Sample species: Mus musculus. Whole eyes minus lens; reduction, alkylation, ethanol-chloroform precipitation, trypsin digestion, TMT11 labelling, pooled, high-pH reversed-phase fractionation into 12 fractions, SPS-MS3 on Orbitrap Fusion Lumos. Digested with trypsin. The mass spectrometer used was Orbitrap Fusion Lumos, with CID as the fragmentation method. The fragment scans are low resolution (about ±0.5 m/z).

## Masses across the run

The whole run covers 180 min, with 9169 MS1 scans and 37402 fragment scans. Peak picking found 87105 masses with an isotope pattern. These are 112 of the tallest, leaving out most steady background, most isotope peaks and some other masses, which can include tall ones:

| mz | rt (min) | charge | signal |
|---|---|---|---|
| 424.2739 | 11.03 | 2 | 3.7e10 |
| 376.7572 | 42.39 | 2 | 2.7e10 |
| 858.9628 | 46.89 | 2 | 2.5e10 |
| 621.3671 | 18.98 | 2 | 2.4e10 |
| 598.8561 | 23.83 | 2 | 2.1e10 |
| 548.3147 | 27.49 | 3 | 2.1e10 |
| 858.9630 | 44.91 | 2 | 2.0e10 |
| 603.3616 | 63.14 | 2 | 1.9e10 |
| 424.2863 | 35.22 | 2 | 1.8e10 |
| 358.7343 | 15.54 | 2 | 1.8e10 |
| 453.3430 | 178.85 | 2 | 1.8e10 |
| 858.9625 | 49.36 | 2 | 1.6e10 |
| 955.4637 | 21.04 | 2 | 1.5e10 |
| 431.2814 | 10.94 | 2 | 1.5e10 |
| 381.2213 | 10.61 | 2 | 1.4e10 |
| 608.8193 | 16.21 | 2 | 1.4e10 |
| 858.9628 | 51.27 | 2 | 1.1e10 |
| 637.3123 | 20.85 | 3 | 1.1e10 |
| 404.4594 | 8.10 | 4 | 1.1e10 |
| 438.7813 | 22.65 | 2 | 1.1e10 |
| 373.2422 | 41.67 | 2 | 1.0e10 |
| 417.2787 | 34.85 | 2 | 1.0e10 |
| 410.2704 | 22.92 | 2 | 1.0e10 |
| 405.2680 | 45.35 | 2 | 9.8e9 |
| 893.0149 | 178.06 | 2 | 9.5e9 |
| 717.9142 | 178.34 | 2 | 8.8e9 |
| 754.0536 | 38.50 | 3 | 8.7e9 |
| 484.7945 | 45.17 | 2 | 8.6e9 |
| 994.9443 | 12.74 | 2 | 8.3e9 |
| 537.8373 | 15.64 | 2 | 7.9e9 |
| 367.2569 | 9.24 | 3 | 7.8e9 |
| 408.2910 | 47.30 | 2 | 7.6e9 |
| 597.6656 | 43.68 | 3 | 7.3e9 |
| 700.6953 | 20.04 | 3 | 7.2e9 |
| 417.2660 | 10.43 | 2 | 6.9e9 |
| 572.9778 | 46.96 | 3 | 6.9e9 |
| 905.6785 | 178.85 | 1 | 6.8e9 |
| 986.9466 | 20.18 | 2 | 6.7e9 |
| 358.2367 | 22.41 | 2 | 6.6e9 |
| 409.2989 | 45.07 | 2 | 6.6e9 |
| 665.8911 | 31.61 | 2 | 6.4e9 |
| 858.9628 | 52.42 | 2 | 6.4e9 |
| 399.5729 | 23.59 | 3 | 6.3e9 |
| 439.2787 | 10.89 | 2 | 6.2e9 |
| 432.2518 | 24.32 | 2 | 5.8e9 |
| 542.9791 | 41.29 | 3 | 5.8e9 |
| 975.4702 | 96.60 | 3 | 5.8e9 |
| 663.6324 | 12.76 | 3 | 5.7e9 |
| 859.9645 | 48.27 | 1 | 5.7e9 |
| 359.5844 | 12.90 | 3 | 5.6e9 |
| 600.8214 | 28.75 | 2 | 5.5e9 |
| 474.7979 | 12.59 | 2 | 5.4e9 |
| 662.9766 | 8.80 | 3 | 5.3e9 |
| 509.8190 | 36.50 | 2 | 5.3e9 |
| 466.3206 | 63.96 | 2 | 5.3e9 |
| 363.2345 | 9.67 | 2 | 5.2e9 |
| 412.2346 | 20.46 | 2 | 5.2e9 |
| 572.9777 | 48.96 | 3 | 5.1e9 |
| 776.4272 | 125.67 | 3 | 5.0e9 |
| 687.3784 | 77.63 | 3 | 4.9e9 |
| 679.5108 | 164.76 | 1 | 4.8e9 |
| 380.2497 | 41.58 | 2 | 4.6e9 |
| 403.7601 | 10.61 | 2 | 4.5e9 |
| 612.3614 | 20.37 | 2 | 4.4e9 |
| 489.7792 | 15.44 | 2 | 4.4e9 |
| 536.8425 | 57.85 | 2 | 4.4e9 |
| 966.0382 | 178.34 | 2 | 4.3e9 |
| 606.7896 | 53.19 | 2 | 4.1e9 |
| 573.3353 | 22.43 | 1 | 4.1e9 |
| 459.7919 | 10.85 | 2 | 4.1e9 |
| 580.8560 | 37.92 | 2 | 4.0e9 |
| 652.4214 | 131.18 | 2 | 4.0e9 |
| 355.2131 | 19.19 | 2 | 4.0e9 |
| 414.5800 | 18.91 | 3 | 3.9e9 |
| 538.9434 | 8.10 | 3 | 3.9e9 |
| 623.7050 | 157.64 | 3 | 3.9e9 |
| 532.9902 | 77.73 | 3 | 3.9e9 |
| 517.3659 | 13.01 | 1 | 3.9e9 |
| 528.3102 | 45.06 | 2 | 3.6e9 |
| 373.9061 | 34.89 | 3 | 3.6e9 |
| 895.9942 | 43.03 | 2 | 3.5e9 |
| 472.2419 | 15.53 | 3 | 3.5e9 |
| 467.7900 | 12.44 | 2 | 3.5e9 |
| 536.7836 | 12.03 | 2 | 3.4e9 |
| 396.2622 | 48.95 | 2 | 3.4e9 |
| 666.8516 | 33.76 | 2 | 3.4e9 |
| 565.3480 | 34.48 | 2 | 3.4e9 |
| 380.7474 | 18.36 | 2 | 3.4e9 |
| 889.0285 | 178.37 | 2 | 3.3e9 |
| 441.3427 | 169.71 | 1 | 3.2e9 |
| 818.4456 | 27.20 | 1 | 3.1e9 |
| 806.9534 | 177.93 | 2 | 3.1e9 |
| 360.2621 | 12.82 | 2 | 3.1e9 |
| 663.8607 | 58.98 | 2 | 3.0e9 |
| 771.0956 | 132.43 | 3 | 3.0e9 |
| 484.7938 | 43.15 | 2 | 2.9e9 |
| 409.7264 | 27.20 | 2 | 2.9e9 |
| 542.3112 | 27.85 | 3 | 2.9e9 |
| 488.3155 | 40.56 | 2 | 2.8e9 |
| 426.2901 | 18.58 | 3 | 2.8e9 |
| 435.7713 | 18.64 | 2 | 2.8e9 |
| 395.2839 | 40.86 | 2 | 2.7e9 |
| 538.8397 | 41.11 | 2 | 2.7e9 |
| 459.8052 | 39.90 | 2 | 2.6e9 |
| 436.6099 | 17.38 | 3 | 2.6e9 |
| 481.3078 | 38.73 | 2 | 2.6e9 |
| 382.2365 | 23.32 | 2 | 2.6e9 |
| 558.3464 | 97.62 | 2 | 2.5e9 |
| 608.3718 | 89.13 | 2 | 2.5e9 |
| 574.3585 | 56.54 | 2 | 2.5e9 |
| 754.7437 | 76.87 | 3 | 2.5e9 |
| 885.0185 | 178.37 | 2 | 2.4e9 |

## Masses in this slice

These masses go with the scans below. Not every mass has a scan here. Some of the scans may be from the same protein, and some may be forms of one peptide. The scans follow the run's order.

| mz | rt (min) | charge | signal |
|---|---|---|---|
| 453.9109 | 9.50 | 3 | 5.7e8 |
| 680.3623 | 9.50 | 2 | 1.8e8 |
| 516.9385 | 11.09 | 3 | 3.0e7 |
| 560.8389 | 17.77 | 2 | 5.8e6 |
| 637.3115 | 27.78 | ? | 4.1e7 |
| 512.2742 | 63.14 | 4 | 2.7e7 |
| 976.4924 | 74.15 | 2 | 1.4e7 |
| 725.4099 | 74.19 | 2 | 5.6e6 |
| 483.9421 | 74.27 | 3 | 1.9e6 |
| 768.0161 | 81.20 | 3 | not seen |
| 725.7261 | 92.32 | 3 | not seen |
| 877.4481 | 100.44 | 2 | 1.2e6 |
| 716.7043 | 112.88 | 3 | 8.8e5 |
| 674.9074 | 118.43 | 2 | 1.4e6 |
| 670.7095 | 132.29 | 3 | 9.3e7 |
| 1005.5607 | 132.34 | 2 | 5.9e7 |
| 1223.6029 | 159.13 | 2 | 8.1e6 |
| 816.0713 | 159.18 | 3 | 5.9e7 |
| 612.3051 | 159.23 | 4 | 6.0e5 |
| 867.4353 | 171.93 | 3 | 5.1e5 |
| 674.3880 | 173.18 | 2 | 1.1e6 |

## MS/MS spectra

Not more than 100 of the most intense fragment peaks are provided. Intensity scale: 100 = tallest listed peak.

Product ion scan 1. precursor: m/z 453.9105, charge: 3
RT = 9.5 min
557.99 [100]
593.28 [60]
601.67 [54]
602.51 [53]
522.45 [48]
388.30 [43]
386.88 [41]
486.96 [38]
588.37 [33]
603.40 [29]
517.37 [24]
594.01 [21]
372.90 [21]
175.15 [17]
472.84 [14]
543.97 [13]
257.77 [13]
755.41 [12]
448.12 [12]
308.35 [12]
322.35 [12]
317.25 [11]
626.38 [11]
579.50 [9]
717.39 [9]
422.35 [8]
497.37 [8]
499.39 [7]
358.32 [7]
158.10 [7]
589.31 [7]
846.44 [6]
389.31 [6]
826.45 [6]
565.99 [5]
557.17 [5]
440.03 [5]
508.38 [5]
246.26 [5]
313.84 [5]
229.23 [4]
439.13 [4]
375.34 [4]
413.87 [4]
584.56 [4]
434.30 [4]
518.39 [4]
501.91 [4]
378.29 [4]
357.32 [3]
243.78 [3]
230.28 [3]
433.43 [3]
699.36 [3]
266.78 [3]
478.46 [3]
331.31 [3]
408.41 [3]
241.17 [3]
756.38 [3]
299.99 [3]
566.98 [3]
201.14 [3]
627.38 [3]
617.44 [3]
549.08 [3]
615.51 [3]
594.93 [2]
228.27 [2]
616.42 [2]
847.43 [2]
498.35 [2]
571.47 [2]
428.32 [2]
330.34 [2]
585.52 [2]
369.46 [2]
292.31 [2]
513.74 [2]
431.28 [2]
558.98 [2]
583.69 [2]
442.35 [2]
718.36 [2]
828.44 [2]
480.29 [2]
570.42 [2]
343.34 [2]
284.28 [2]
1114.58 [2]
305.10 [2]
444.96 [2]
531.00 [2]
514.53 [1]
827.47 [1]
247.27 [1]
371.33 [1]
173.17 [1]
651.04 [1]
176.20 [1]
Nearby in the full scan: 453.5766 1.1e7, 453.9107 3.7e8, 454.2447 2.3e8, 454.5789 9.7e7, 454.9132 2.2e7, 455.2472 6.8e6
Ions assigned:
y1 +R: 175.15
y2 +A: 246.26
y3 +A: 317.25
y4 +A: 388.30
y5 +E: 517.37
y6 +A: 588.37
y7 +E: 717.39
y8 +E: 846.44
y9 2+ +R: 501.91
b1 +(+229.16)-Q: 358.32
b2 2+ +R: 257.77
b3 2+ +E: 322.35
b4 2+ +E: 386.88
b5 2+ +A: 422.35
b6 2+ +E: 486.96
b7 2+ +A: 522.45
b8 +A: 1114.58
b8 2+: 557.99
b9 2+ +A: 593.28
y1-NH3: 158.10
y2-NH3: 229.23
y7-H2O: 699.36
b2-NH3: 497.37
b3-NH3: 626.38
b4-NH3: 755.41
b5-NH3: 826.45
a1: 330.34
a3: 615.51
precursor-H2O 3+: 448.12
y4 isotope: 389.31
b2-NH3 isotope: 498.35
y5 isotope: 518.39
y6 isotope: 589.31
b3-NH3 isotope: 627.38
y7 isotope: 718.36
b4-NH3 isotope: 756.38
b5-NH3 isotope: 827.47
y8 isotope: 847.43
Suggested sequence: (+229.16)-QREEAEAAAR, 99%

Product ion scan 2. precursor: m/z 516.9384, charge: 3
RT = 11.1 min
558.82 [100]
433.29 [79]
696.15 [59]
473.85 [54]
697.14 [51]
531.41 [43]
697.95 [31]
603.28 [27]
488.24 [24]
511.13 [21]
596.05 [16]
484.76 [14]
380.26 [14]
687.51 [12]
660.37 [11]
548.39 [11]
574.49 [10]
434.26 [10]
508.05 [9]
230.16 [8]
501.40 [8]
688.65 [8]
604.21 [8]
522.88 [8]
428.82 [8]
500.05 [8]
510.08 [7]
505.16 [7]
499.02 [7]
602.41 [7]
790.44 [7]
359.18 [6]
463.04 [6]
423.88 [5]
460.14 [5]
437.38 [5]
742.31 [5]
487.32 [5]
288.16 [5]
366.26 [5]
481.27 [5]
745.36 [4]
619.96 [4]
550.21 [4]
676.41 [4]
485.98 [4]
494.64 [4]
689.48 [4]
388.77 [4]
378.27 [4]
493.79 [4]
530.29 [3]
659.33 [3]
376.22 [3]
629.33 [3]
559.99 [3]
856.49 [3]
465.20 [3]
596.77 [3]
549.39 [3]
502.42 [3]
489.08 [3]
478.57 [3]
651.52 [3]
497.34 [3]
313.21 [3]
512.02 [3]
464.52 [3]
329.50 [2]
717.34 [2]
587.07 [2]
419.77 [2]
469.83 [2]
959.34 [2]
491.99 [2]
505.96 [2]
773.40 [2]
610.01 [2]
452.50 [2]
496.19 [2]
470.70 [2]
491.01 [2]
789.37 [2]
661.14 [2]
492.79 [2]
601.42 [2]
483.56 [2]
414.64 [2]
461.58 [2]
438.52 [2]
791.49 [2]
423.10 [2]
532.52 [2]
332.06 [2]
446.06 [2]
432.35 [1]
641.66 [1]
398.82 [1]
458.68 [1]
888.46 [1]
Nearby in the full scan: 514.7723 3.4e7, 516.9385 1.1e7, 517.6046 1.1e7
Ions assigned:
y1 +K(+229.16): 376.22
y2 +G: 433.29
y3 +D: 548.39
y4 +Q: 676.41
y5 +N: 790.44
y6 2+ +R: 473.85
y7 2+ +D: 531.41
y8 2+ +E: 596.05
b2 +(+229.16)-EE: 488.24
b3 +D: 603.28
b4 2+ +R: 380.26
b6 2+ +NQ: 501.40
b7 2+ +D: 558.82
precursor-H2O 3+: 511.13
y2 isotope: 434.26
b2 isotope: 489.08
y3 isotope: 549.39
b3 isotope: 604.21
y5 isotope: 791.49
Suggested sequence: (+229.16)-EEDRNQDGK(+229.16), 99%

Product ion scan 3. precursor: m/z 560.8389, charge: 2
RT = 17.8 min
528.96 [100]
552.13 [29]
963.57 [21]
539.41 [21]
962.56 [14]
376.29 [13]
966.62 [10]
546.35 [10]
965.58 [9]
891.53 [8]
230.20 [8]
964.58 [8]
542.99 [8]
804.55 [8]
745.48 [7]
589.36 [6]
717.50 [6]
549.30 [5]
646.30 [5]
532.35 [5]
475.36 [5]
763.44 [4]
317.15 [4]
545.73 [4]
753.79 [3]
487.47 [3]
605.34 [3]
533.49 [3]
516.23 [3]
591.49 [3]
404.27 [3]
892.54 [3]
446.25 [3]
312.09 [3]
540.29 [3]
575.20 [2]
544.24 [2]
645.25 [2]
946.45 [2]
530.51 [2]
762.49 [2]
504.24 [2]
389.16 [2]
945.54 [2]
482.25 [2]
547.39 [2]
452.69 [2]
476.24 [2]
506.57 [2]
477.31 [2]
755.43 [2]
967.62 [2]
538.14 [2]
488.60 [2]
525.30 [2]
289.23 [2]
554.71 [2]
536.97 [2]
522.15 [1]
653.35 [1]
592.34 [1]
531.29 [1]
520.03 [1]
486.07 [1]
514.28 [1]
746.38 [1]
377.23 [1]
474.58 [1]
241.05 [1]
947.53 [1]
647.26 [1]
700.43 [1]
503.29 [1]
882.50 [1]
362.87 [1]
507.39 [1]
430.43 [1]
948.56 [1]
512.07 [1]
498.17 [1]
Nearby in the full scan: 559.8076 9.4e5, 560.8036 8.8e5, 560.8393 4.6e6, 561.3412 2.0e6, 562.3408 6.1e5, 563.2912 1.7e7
Ions assigned:
y3 +GVK(+229.16): 532.35
y6 +SAN: 804.55
b1 +(+229.16)-S: 317.15
b2 +S: 404.27
b4 +AN: 589.36
b6 +GV: 745.48
y1 or a2: 376.29
precursor-H2O 2+: 552.13
b6 isotope: 746.38
Suggested sequence: (+229.16)-SSANGVK(+229.16), 98%

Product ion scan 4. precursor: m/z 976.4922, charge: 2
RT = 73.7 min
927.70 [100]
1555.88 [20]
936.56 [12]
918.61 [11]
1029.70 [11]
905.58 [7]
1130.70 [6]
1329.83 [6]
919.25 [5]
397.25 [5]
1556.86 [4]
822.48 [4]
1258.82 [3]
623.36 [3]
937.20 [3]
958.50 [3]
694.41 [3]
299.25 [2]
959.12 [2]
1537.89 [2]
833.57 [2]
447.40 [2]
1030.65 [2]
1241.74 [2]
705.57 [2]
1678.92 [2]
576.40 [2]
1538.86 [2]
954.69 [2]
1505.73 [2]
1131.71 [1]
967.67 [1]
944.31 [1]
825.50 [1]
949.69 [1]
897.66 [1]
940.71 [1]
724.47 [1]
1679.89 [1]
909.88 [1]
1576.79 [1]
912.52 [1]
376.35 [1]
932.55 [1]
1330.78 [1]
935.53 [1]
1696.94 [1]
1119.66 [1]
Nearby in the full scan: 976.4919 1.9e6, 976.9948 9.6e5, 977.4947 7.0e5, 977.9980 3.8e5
Ions assigned:
y1 +K(+229.16): 376.35
y2 +A: 447.40
y5 +QEE: 833.57
y7 +PV: 1029.70
y8 +T: 1130.70
y9 +Q: 1258.82
y10 +A: 1329.83
y12 +PE: 1555.88
b1 +(+229.16)-S(+79.97): 397.25
b3 +PE: 623.36
b4 +A: 694.41
b5 +Q: 822.48
b8 +TPV: 1119.66
b11 +QEE: 1505.73
b12 +A: 1576.79
y12-H2O: 1537.89
b5-H3PO4: 724.47
b6-H3PO4: 825.50
b6-H2O: 905.58
precursor-H3PO4 2+: 927.70
y7 isotope: 1030.65
y8 isotope: 1131.71
y10 isotope: 1330.78
y12 isotope: 1556.86
Suggested sequence: (+229.16)-S(+79.97)PEAQTPVQEEAK(+229.16), 99%

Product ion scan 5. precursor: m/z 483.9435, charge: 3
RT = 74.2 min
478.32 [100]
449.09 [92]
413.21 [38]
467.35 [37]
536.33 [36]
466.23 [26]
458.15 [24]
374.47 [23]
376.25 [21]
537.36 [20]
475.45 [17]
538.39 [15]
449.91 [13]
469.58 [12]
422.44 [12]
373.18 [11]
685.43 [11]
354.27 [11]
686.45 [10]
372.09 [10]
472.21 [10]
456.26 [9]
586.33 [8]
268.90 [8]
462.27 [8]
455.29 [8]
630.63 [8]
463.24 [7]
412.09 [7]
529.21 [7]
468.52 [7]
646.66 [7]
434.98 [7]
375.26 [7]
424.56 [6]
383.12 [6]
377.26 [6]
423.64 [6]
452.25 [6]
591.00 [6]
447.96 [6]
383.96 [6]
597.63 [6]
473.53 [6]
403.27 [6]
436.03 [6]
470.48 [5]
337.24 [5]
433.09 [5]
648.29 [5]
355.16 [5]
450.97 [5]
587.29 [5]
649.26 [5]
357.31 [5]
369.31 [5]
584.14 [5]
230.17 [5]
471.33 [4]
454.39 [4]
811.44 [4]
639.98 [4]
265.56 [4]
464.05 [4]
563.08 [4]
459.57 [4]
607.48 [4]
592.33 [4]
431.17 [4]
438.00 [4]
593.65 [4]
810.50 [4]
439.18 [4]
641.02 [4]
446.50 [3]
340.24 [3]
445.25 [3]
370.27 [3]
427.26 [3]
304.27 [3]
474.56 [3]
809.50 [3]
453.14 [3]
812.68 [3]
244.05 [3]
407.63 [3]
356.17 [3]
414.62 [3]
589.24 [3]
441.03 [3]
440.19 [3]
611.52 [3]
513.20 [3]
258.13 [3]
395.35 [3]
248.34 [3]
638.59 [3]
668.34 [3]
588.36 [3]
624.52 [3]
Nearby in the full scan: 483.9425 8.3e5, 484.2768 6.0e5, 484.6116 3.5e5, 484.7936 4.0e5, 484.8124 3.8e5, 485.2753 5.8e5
Ions assigned:
y1 +K(+229.16): 376.25
y2 +C(+57.02): 536.33
y2 2+: 268.90
b4: 586.33
b5 +V: 685.43
b6 2+ +G: 372.09
b7 2+ +T: 422.44
b8 2+ +A: 458.15
b7-H2O 2+: 413.21
b8-H2O 2+: 449.09
precursor-H2O 3+: 478.32
y1 isotope: 377.26
Suggested sequence: (+229.16)-DGAIVGTAC(+57.02)K(+229.16), 95%

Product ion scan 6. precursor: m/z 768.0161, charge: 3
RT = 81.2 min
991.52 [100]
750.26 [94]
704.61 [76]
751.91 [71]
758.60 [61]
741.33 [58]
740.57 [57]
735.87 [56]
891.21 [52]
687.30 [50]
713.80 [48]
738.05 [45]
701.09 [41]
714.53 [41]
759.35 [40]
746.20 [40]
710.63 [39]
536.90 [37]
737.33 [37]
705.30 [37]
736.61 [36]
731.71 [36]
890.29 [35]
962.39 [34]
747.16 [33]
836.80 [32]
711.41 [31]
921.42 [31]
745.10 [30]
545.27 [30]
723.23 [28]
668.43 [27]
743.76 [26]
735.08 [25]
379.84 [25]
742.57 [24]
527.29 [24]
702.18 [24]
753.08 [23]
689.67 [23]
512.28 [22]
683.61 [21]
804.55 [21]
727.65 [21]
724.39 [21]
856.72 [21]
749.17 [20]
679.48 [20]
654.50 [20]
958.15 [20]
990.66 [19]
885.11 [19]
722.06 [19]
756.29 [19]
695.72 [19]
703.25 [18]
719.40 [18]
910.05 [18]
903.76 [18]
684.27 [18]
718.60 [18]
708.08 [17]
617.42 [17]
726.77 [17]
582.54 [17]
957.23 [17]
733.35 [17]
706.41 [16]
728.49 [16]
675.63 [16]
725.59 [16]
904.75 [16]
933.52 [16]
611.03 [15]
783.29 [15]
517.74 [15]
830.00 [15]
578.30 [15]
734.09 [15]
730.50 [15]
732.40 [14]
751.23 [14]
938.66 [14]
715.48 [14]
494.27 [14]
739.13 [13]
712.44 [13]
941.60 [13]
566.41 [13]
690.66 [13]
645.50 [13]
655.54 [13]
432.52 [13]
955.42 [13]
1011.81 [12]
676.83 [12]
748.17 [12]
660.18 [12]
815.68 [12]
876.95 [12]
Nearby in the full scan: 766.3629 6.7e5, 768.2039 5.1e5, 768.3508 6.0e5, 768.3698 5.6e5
Ions assigned: nothing assigned
Suggested sequence: no confident match

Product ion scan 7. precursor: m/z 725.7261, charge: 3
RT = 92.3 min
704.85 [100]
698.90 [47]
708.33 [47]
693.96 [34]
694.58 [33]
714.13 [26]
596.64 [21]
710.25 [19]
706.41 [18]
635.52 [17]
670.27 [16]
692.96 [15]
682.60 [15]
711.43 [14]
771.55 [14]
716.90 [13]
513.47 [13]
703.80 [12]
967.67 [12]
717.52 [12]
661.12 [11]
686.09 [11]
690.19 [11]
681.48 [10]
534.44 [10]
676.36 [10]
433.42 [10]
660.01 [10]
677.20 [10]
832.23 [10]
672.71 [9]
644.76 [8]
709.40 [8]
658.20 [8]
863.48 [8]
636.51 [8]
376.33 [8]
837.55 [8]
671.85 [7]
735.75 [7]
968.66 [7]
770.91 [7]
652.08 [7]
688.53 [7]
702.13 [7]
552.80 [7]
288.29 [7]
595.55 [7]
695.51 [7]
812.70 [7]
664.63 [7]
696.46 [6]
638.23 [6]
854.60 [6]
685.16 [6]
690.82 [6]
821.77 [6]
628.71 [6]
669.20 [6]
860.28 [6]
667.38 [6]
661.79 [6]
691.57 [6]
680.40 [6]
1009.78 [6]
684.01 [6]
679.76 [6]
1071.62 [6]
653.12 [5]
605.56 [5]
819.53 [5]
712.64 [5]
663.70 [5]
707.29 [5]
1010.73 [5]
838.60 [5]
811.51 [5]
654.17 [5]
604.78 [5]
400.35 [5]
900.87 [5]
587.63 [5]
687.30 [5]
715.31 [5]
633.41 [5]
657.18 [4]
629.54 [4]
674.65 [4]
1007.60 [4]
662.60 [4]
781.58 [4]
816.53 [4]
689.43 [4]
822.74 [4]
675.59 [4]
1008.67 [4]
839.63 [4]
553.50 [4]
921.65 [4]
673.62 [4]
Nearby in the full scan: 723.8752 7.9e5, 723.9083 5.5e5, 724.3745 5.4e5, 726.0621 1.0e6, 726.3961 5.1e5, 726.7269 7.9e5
Ions assigned:
y1 +K(+229.16): 376.33
y2 +G: 433.42
y3 +T: 534.44
y4 +T: 635.52
y5 +A: 706.41
y6 +M: 837.55
y8 +SM(+15.99): 1071.62
y14 2+: 832.23
b2 +(+229.16)-GL: 400.35
b3 +I: 513.47
b5 +PA: 681.48
b8 +GTQ: 967.67
b10 2+ +HS: 596.64
b11 2+ +M(+15.99): 670.27
y5-H2O: 688.53
y6-H2O: 819.53
y10-H2O 2+: 660.01
b11-H2O 2+: 661.12
y4 isotope: 636.51
y5 isotope: 707.29
y6 isotope: 838.60
b8 isotope: 968.66
Suggested sequence: (+229.16)-GLIPAGTQHSM(+15.99)MATTGK(+229.16), 75% / (+229.16)-GLIPAGTQHSMM(+15.99)ATTGK(+229.16), 25%

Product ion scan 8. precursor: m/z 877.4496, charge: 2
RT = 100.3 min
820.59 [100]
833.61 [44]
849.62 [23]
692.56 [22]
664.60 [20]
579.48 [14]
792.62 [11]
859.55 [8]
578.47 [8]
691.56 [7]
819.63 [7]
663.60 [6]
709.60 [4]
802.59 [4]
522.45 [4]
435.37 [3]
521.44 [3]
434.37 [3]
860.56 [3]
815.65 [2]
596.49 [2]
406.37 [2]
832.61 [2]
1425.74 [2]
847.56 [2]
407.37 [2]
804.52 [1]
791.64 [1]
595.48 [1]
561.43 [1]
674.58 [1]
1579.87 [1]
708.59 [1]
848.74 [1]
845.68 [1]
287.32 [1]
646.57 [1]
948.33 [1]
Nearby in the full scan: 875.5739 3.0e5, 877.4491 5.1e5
Ions assigned:
b13: 1579.87
Suggested sequence: (+229.16)-VSQSFGLQTASEDR, 60%

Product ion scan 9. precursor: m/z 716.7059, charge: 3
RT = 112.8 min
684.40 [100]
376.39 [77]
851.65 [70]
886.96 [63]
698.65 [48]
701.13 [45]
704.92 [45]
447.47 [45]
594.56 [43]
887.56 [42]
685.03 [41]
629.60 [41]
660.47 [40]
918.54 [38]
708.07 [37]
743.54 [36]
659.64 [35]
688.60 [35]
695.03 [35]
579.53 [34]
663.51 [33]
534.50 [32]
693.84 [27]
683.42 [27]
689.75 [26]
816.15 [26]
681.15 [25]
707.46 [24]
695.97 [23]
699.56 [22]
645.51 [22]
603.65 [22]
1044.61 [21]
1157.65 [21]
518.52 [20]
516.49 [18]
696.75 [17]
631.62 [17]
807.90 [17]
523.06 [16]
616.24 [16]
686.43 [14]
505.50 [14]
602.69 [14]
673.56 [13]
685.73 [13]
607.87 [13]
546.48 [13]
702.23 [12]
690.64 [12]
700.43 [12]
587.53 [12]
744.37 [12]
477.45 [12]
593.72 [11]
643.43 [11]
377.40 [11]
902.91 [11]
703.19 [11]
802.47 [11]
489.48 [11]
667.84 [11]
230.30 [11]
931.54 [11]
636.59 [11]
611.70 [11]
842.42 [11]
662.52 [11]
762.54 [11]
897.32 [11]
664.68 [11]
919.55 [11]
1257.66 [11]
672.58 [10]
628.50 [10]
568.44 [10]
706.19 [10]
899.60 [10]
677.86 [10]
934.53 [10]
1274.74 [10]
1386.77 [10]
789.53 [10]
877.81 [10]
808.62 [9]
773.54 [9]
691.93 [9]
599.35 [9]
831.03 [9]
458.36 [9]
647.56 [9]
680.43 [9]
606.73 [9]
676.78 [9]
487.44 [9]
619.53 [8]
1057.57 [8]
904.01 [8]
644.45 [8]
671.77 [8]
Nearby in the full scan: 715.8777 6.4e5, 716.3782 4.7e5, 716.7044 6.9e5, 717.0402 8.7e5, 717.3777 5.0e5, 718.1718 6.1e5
Ions assigned:
y1 +K(+229.16): 376.39
y2 +T: 477.45
y3 +G: 534.50
y4 +E: 663.51
y5 +V: 762.54
y7 +GD: 934.53
b2 +(+229.16)-QE: 487.44
b4 +GE: 673.56
b5 +E: 802.47
b6 +E: 931.54
b7 +I: 1044.61
b8 +I: 1157.65
b8 2+: 579.53
b9 2+ +G: 607.87
b10 2+ +G: 636.59
b11 +D: 1386.77
b11 2+: 693.84
b12 2+ +V: 743.54
b13 2+ +E: 807.90
b15 2+ +GT: 886.96
b11-H2O 2+: 685.03
a3 or y3-H2O: 516.49
y4-H2O or a4: 645.51
y1 isotope: 377.40
y4 isotope: 664.68
Suggested sequence: (+229.16)-QEGEEEIIGGDVEGTK(+229.16), 99%

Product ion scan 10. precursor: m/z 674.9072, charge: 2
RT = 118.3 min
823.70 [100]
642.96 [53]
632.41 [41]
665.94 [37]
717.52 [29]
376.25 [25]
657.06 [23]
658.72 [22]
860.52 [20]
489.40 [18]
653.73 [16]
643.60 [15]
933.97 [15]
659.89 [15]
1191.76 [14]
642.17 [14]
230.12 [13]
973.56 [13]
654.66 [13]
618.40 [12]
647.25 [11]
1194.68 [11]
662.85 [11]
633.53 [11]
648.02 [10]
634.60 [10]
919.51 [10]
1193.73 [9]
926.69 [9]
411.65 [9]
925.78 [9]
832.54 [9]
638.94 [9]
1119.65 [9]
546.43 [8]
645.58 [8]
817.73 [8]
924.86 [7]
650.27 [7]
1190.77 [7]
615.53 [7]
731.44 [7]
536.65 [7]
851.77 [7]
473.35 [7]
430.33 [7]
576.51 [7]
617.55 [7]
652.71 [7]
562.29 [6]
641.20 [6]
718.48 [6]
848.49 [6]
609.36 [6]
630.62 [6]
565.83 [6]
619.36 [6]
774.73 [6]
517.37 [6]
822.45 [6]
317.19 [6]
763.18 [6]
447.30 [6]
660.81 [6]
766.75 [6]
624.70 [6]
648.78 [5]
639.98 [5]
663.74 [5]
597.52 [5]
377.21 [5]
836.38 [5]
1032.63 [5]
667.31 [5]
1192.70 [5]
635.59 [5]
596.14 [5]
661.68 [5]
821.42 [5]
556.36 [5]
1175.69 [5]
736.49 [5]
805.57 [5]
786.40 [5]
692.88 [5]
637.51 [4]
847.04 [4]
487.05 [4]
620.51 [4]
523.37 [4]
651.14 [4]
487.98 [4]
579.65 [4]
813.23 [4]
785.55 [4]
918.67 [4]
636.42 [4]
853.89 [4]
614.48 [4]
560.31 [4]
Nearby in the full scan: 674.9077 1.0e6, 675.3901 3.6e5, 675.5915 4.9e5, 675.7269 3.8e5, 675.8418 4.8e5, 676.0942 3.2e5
Ions assigned:
y1 +K(+229.16): 376.25
y3 +EI: 618.40
y4 +V: 717.52
y5 +D: 832.54
y6 +S: 919.51
y7 +L: 1032.63
b1 +(+229.16)-S: 317.19
b2 +L: 430.33
b3 +S: 517.37
b4 +D: 632.41
b5 +V: 731.44
b6 +E: 860.52
b7 +I: 973.56
y2 or a3: 489.40
precursor-H2O 2+: 665.94
y1 isotope: 377.21
y3 isotope: 619.36
b4 isotope: 633.53
y4 isotope: 718.48
Suggested sequence: (+229.16)-SLSDVEIK(+229.16), 99%

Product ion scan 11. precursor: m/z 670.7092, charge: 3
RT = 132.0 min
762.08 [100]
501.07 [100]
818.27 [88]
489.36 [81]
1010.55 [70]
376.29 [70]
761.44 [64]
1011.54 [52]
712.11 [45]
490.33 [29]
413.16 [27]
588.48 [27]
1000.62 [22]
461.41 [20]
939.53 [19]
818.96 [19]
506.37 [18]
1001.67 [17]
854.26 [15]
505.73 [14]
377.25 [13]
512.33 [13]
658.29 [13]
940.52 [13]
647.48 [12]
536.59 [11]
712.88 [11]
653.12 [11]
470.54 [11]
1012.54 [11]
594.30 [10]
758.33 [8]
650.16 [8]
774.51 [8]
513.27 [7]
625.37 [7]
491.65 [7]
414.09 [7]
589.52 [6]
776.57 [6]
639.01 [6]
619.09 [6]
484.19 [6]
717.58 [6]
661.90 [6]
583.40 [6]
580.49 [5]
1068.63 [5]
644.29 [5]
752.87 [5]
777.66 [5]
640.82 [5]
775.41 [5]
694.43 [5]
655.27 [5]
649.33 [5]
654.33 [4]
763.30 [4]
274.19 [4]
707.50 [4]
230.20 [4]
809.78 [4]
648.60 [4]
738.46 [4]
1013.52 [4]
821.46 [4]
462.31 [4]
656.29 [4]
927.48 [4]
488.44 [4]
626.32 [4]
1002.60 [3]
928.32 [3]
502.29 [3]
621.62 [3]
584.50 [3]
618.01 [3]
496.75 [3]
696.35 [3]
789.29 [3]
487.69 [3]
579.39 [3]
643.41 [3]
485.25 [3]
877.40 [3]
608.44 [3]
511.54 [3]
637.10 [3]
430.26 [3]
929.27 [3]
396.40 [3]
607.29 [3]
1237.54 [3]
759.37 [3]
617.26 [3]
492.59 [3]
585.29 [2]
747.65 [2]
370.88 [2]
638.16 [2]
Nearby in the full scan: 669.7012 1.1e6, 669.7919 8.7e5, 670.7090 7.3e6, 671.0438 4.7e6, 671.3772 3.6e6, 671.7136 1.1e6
Ions assigned:
y1 +K(+229.16): 376.29
y2 +L: 489.36
y3 +V: 588.48
y4 +E: 717.58
y5 +G: 774.51
y7 +PE: 1000.62
y7 2+: 501.07
y8 2+ +A: 536.59
y9 2+ +Y: 618.01
b2 +(+229.16)-SI: 430.26
b6: 776.57
b7 +Y: 939.53
b7 2+: 470.54
b8 +A: 1010.55
b8 2+: 505.73
b11 2+ +PEG: 647.48
b13 2+ +EV: 761.44
b14 2+ +L: 818.27
b7-H2O 2+: 461.41
y11 2+ or b12 2+: 712.11
y1 isotope: 377.25
y2 isotope: 490.33
y3 isotope: 589.52
y5 isotope: 775.41
b7 isotope: 940.52
y7 isotope: 1001.67
b8 isotope: 1011.54
Suggested sequence: (+229.16)-SITGSTYAPEGEVLK(+229.16), 99%

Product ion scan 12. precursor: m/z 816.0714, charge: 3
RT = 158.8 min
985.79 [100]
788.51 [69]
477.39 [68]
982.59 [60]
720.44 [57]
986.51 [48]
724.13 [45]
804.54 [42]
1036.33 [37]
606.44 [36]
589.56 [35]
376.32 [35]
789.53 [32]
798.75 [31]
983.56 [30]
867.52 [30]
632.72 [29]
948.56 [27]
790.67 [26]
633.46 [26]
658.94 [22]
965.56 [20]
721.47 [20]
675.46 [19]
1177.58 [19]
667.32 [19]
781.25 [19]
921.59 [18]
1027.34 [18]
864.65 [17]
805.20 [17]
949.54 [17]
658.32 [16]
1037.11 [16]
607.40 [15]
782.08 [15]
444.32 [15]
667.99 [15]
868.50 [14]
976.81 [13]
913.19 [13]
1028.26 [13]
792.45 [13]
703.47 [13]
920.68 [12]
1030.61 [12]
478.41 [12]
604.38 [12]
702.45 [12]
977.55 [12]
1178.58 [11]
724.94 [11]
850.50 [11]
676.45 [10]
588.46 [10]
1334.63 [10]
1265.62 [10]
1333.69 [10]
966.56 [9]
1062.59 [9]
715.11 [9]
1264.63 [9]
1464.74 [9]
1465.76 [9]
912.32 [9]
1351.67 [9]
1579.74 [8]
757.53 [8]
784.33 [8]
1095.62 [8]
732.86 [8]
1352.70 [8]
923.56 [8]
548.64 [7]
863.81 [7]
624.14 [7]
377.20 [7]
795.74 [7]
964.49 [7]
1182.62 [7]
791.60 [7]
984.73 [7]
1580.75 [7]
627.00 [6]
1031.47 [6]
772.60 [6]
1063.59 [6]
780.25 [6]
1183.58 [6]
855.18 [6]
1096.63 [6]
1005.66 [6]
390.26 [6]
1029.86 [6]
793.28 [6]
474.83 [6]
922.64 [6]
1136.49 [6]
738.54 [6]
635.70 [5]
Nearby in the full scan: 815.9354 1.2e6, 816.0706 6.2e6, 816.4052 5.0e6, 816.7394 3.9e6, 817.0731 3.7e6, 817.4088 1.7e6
Ions assigned:
y1 +K(+229.16): 376.32
y2 +T: 477.39
y3 +E: 606.44
y4 +N: 720.44
y5 +F: 867.52
y6 +D: 982.59
y7 +L: 1095.62
y8 +S: 1182.62
b2 +(+229.16)-TI: 444.32
b3 +C(+57.02): 604.38
b4 +A: 675.46
b5 +L: 788.51
b6 +C(+57.02): 948.56
b6 2+: 474.83
b7 +N: 1062.59
b8 +D: 1177.58
b8 2+: 589.56
b9 +S: 1264.63
b9 2+: 632.72
b10 +S: 1351.67
b11 +L: 1464.74
b11 2+: 732.86
b12 +D: 1579.74
b15 2+ +FNE: 985.79
b16 2+ +T: 1036.33
y3-H2O: 588.46
y4-H2O: 702.45
y4-NH3: 703.47
y5-NH3: 850.50
y6-H2O: 964.49
y6-NH3: 965.56
b10-H2O: 1333.69
b10-H2O 2+: 667.32
b11-H2O 2+: 724.13
b13-H2O 2+: 855.18
y1 isotope: 377.20
y2 isotope: 478.41
y3 isotope: 607.40
y4 isotope: 721.47
b5 isotope: 789.53
y5 isotope: 868.50
b6 isotope: 949.54
y6-NH3 isotope: 966.56
y6 isotope: 983.56
b7 isotope: 1063.59
y7 isotope: 1096.63
b8 isotope: 1178.58
y8 isotope: 1183.58
b10 isotope: 1352.70
b11 isotope: 1465.76
b12 isotope: 1580.75
Suggested sequence: (+229.16)-TIC(+57.02)ALC(+57.02)NDSSLDFNETK(+229.16), 99%

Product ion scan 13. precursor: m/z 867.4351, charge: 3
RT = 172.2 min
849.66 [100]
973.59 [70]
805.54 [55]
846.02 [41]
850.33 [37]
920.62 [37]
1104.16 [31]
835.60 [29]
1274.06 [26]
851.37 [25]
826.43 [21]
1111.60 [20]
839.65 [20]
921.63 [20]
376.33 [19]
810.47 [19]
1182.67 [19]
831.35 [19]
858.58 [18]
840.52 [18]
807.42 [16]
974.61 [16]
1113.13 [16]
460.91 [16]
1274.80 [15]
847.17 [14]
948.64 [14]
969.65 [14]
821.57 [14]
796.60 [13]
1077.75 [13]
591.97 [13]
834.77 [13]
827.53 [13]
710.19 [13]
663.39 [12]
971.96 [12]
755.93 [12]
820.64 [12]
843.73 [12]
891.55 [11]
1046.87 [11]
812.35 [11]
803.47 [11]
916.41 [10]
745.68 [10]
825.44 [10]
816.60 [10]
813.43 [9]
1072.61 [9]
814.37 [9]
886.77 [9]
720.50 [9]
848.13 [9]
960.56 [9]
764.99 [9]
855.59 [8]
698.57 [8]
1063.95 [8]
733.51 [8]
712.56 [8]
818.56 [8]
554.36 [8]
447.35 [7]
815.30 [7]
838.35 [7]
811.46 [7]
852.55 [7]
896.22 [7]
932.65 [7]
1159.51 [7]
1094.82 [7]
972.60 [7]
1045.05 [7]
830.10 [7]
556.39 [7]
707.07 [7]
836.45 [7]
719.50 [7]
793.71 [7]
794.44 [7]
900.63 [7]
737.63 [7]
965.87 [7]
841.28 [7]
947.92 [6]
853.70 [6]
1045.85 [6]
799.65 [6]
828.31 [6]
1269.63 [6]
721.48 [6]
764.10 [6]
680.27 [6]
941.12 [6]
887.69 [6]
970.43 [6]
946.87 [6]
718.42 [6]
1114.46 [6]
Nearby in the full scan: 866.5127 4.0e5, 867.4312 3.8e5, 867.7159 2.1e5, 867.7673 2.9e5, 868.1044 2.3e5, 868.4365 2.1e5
Ions assigned:
y1 +K(+229.16): 376.33
y2 +A: 447.35
y4 +DT: 663.39
y5 +F: 810.47
y6 +Y: 973.59
y7 +V: 1072.61
y11 2+: 710.19
y12 2+ +A: 745.68
y14 2+ +GY: 855.59
b6: 891.55
b7 +G: 948.64
b8 +Y: 1111.60
b9 +A: 1182.67
b10 +S: 1269.63
b13 2+ +N(+0.98)GS: 764.99
b16 2+ +VYF: 969.65
b18 2+ +DT: 1077.75
b19 2+ +A: 1113.13
b13-H2O 2+: 755.93
b14-H2O 2+: 805.54
b16-H2O 2+: 960.56
b19-H2O 2+: 1104.16
y5 isotope: 811.46
y6 isotope: 974.61
Suggested sequence: (+229.16)-IVDNGYGYASN(+0.98)GSVYFDTAK(+229.16), 95%

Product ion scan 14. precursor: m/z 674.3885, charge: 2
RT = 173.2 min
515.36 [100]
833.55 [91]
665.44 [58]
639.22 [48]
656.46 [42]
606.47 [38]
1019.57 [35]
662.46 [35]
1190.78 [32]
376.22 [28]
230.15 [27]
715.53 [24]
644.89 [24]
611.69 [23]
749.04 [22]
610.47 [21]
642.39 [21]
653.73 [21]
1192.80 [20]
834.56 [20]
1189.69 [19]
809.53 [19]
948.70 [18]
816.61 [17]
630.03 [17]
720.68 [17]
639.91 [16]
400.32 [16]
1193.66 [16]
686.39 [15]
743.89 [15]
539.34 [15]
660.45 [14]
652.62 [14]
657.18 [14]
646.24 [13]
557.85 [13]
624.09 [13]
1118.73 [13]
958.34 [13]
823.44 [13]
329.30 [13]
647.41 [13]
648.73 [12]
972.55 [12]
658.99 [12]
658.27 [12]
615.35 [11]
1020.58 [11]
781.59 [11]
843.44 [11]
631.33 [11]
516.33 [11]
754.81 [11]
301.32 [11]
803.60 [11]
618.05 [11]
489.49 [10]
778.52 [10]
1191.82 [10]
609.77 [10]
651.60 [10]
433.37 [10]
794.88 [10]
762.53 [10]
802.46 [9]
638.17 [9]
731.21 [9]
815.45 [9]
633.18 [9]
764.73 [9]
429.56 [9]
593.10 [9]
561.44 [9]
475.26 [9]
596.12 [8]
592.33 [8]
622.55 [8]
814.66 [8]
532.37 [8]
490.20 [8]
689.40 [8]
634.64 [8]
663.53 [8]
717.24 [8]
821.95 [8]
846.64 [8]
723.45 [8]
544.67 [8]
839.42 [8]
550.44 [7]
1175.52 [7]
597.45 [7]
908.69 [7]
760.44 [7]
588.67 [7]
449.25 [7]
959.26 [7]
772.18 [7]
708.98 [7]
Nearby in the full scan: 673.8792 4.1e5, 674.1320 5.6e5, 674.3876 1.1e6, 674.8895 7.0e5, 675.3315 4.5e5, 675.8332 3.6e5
Ions assigned:
y1 +K(+229.16): 376.22
y2 +Y: 539.34
y3 +F: 686.39
y4 +F: 833.55
y5 +D: 948.70
y6 +A: 1019.57
b1 +(+229.16)-V: 329.30
b2 +A: 400.32
b3 +D: 515.36
b4 +F: 662.46
b5 +F: 809.53
b6 +Y: 972.55
a1: 301.32
precursor-H2O 2+: 665.44
b3 isotope: 516.33
b4 isotope: 663.53
y4 isotope: 834.56
y6 isotope: 1020.58
Suggested sequence: (+229.16)-VADFFYK(+229.16), 99%

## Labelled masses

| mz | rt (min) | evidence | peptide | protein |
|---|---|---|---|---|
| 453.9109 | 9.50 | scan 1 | (+229.16)-QREEAEAAAR | Nefh |
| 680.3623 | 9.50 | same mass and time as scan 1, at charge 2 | (+229.16)-QREEAEAAAR | Nefh |
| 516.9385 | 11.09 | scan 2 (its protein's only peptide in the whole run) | (+229.16)-EEDRNQDGK(+229.16) | Tmem231 (rests on one peptide) |
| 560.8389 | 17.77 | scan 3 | (+229.16)-SSANGVK(+229.16) | Myef2 |
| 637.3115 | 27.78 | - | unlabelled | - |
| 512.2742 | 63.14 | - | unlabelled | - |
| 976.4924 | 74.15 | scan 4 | (+229.16)-S(+79.97)PEAQTPVQEEAK(+229.16) | Nefh |
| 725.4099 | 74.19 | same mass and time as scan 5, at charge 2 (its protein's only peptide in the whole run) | (+229.16)-DGAIVGTAC(+57.02)K(+229.16) | Coro7 (rests on one peptide) |
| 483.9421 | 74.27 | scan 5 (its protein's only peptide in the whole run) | (+229.16)-DGAIVGTAC(+57.02)K(+229.16) | Coro7 (rests on one peptide) |
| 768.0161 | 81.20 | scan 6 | unlabelled | - |
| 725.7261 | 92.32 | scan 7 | (+229.16)-GLIPAGTQHSM(+15.99)MATTGK(+229.16) (site uncertain) | Prrc2c |
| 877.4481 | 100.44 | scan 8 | (+229.16)-VSQSFGLQTASEDR (uncertain) | Vps13d, if the peptide is right |
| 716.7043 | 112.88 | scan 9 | (+229.16)-QEGEEEIIGGDVEGTK(+229.16) | Xirp2 |
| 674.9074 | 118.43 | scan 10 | (+229.16)-SLSDVEIK(+229.16) | Xirp2 |
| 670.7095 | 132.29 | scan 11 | (+229.16)-SITGSTYAPEGEVLK(+229.16) | Atp2a1 |
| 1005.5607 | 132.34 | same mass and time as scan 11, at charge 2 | (+229.16)-SITGSTYAPEGEVLK(+229.16) | Atp2a1 |
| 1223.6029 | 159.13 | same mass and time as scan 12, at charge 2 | (+229.16)-TIC(+57.02)ALC(+57.02)NDSSLDFNETK(+229.16) | Atp2a1 |
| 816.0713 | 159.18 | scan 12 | (+229.16)-TIC(+57.02)ALC(+57.02)NDSSLDFNETK(+229.16) | Atp2a1 |
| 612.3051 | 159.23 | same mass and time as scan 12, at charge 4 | (+229.16)-TIC(+57.02)ALC(+57.02)NDSSLDFNETK(+229.16) | Atp2a1 |
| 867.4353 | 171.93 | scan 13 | (+229.16)-IVDNGYGYASN(+0.98)GSVYFDTAK(+229.16) | Cars1 |
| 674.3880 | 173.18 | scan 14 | (+229.16)-VADFFYK(+229.16) | Vps13d |

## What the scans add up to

- Scans 1 and 4: 2 peptides of Neurofilament heavy polypeptide (Nefh, P19246). These scans cover residues 189-198 and 834-846 of its 1090 residues.
- Scans 9 and 10: 2 peptides of Xin actin-binding repeat-containing protein 2 (Xirp2, Q4U4S6). These scans cover residues 1546-1561 and 2190-2197 of its 3784 residues.
- Scans 11 and 12: 2 peptides of Sarcoplasmic/endoplasmic reticulum calcium ATPase 1 (Atp2a1, Q8R429). These scans cover residues 383-397 and 415-431 of its 994 residues.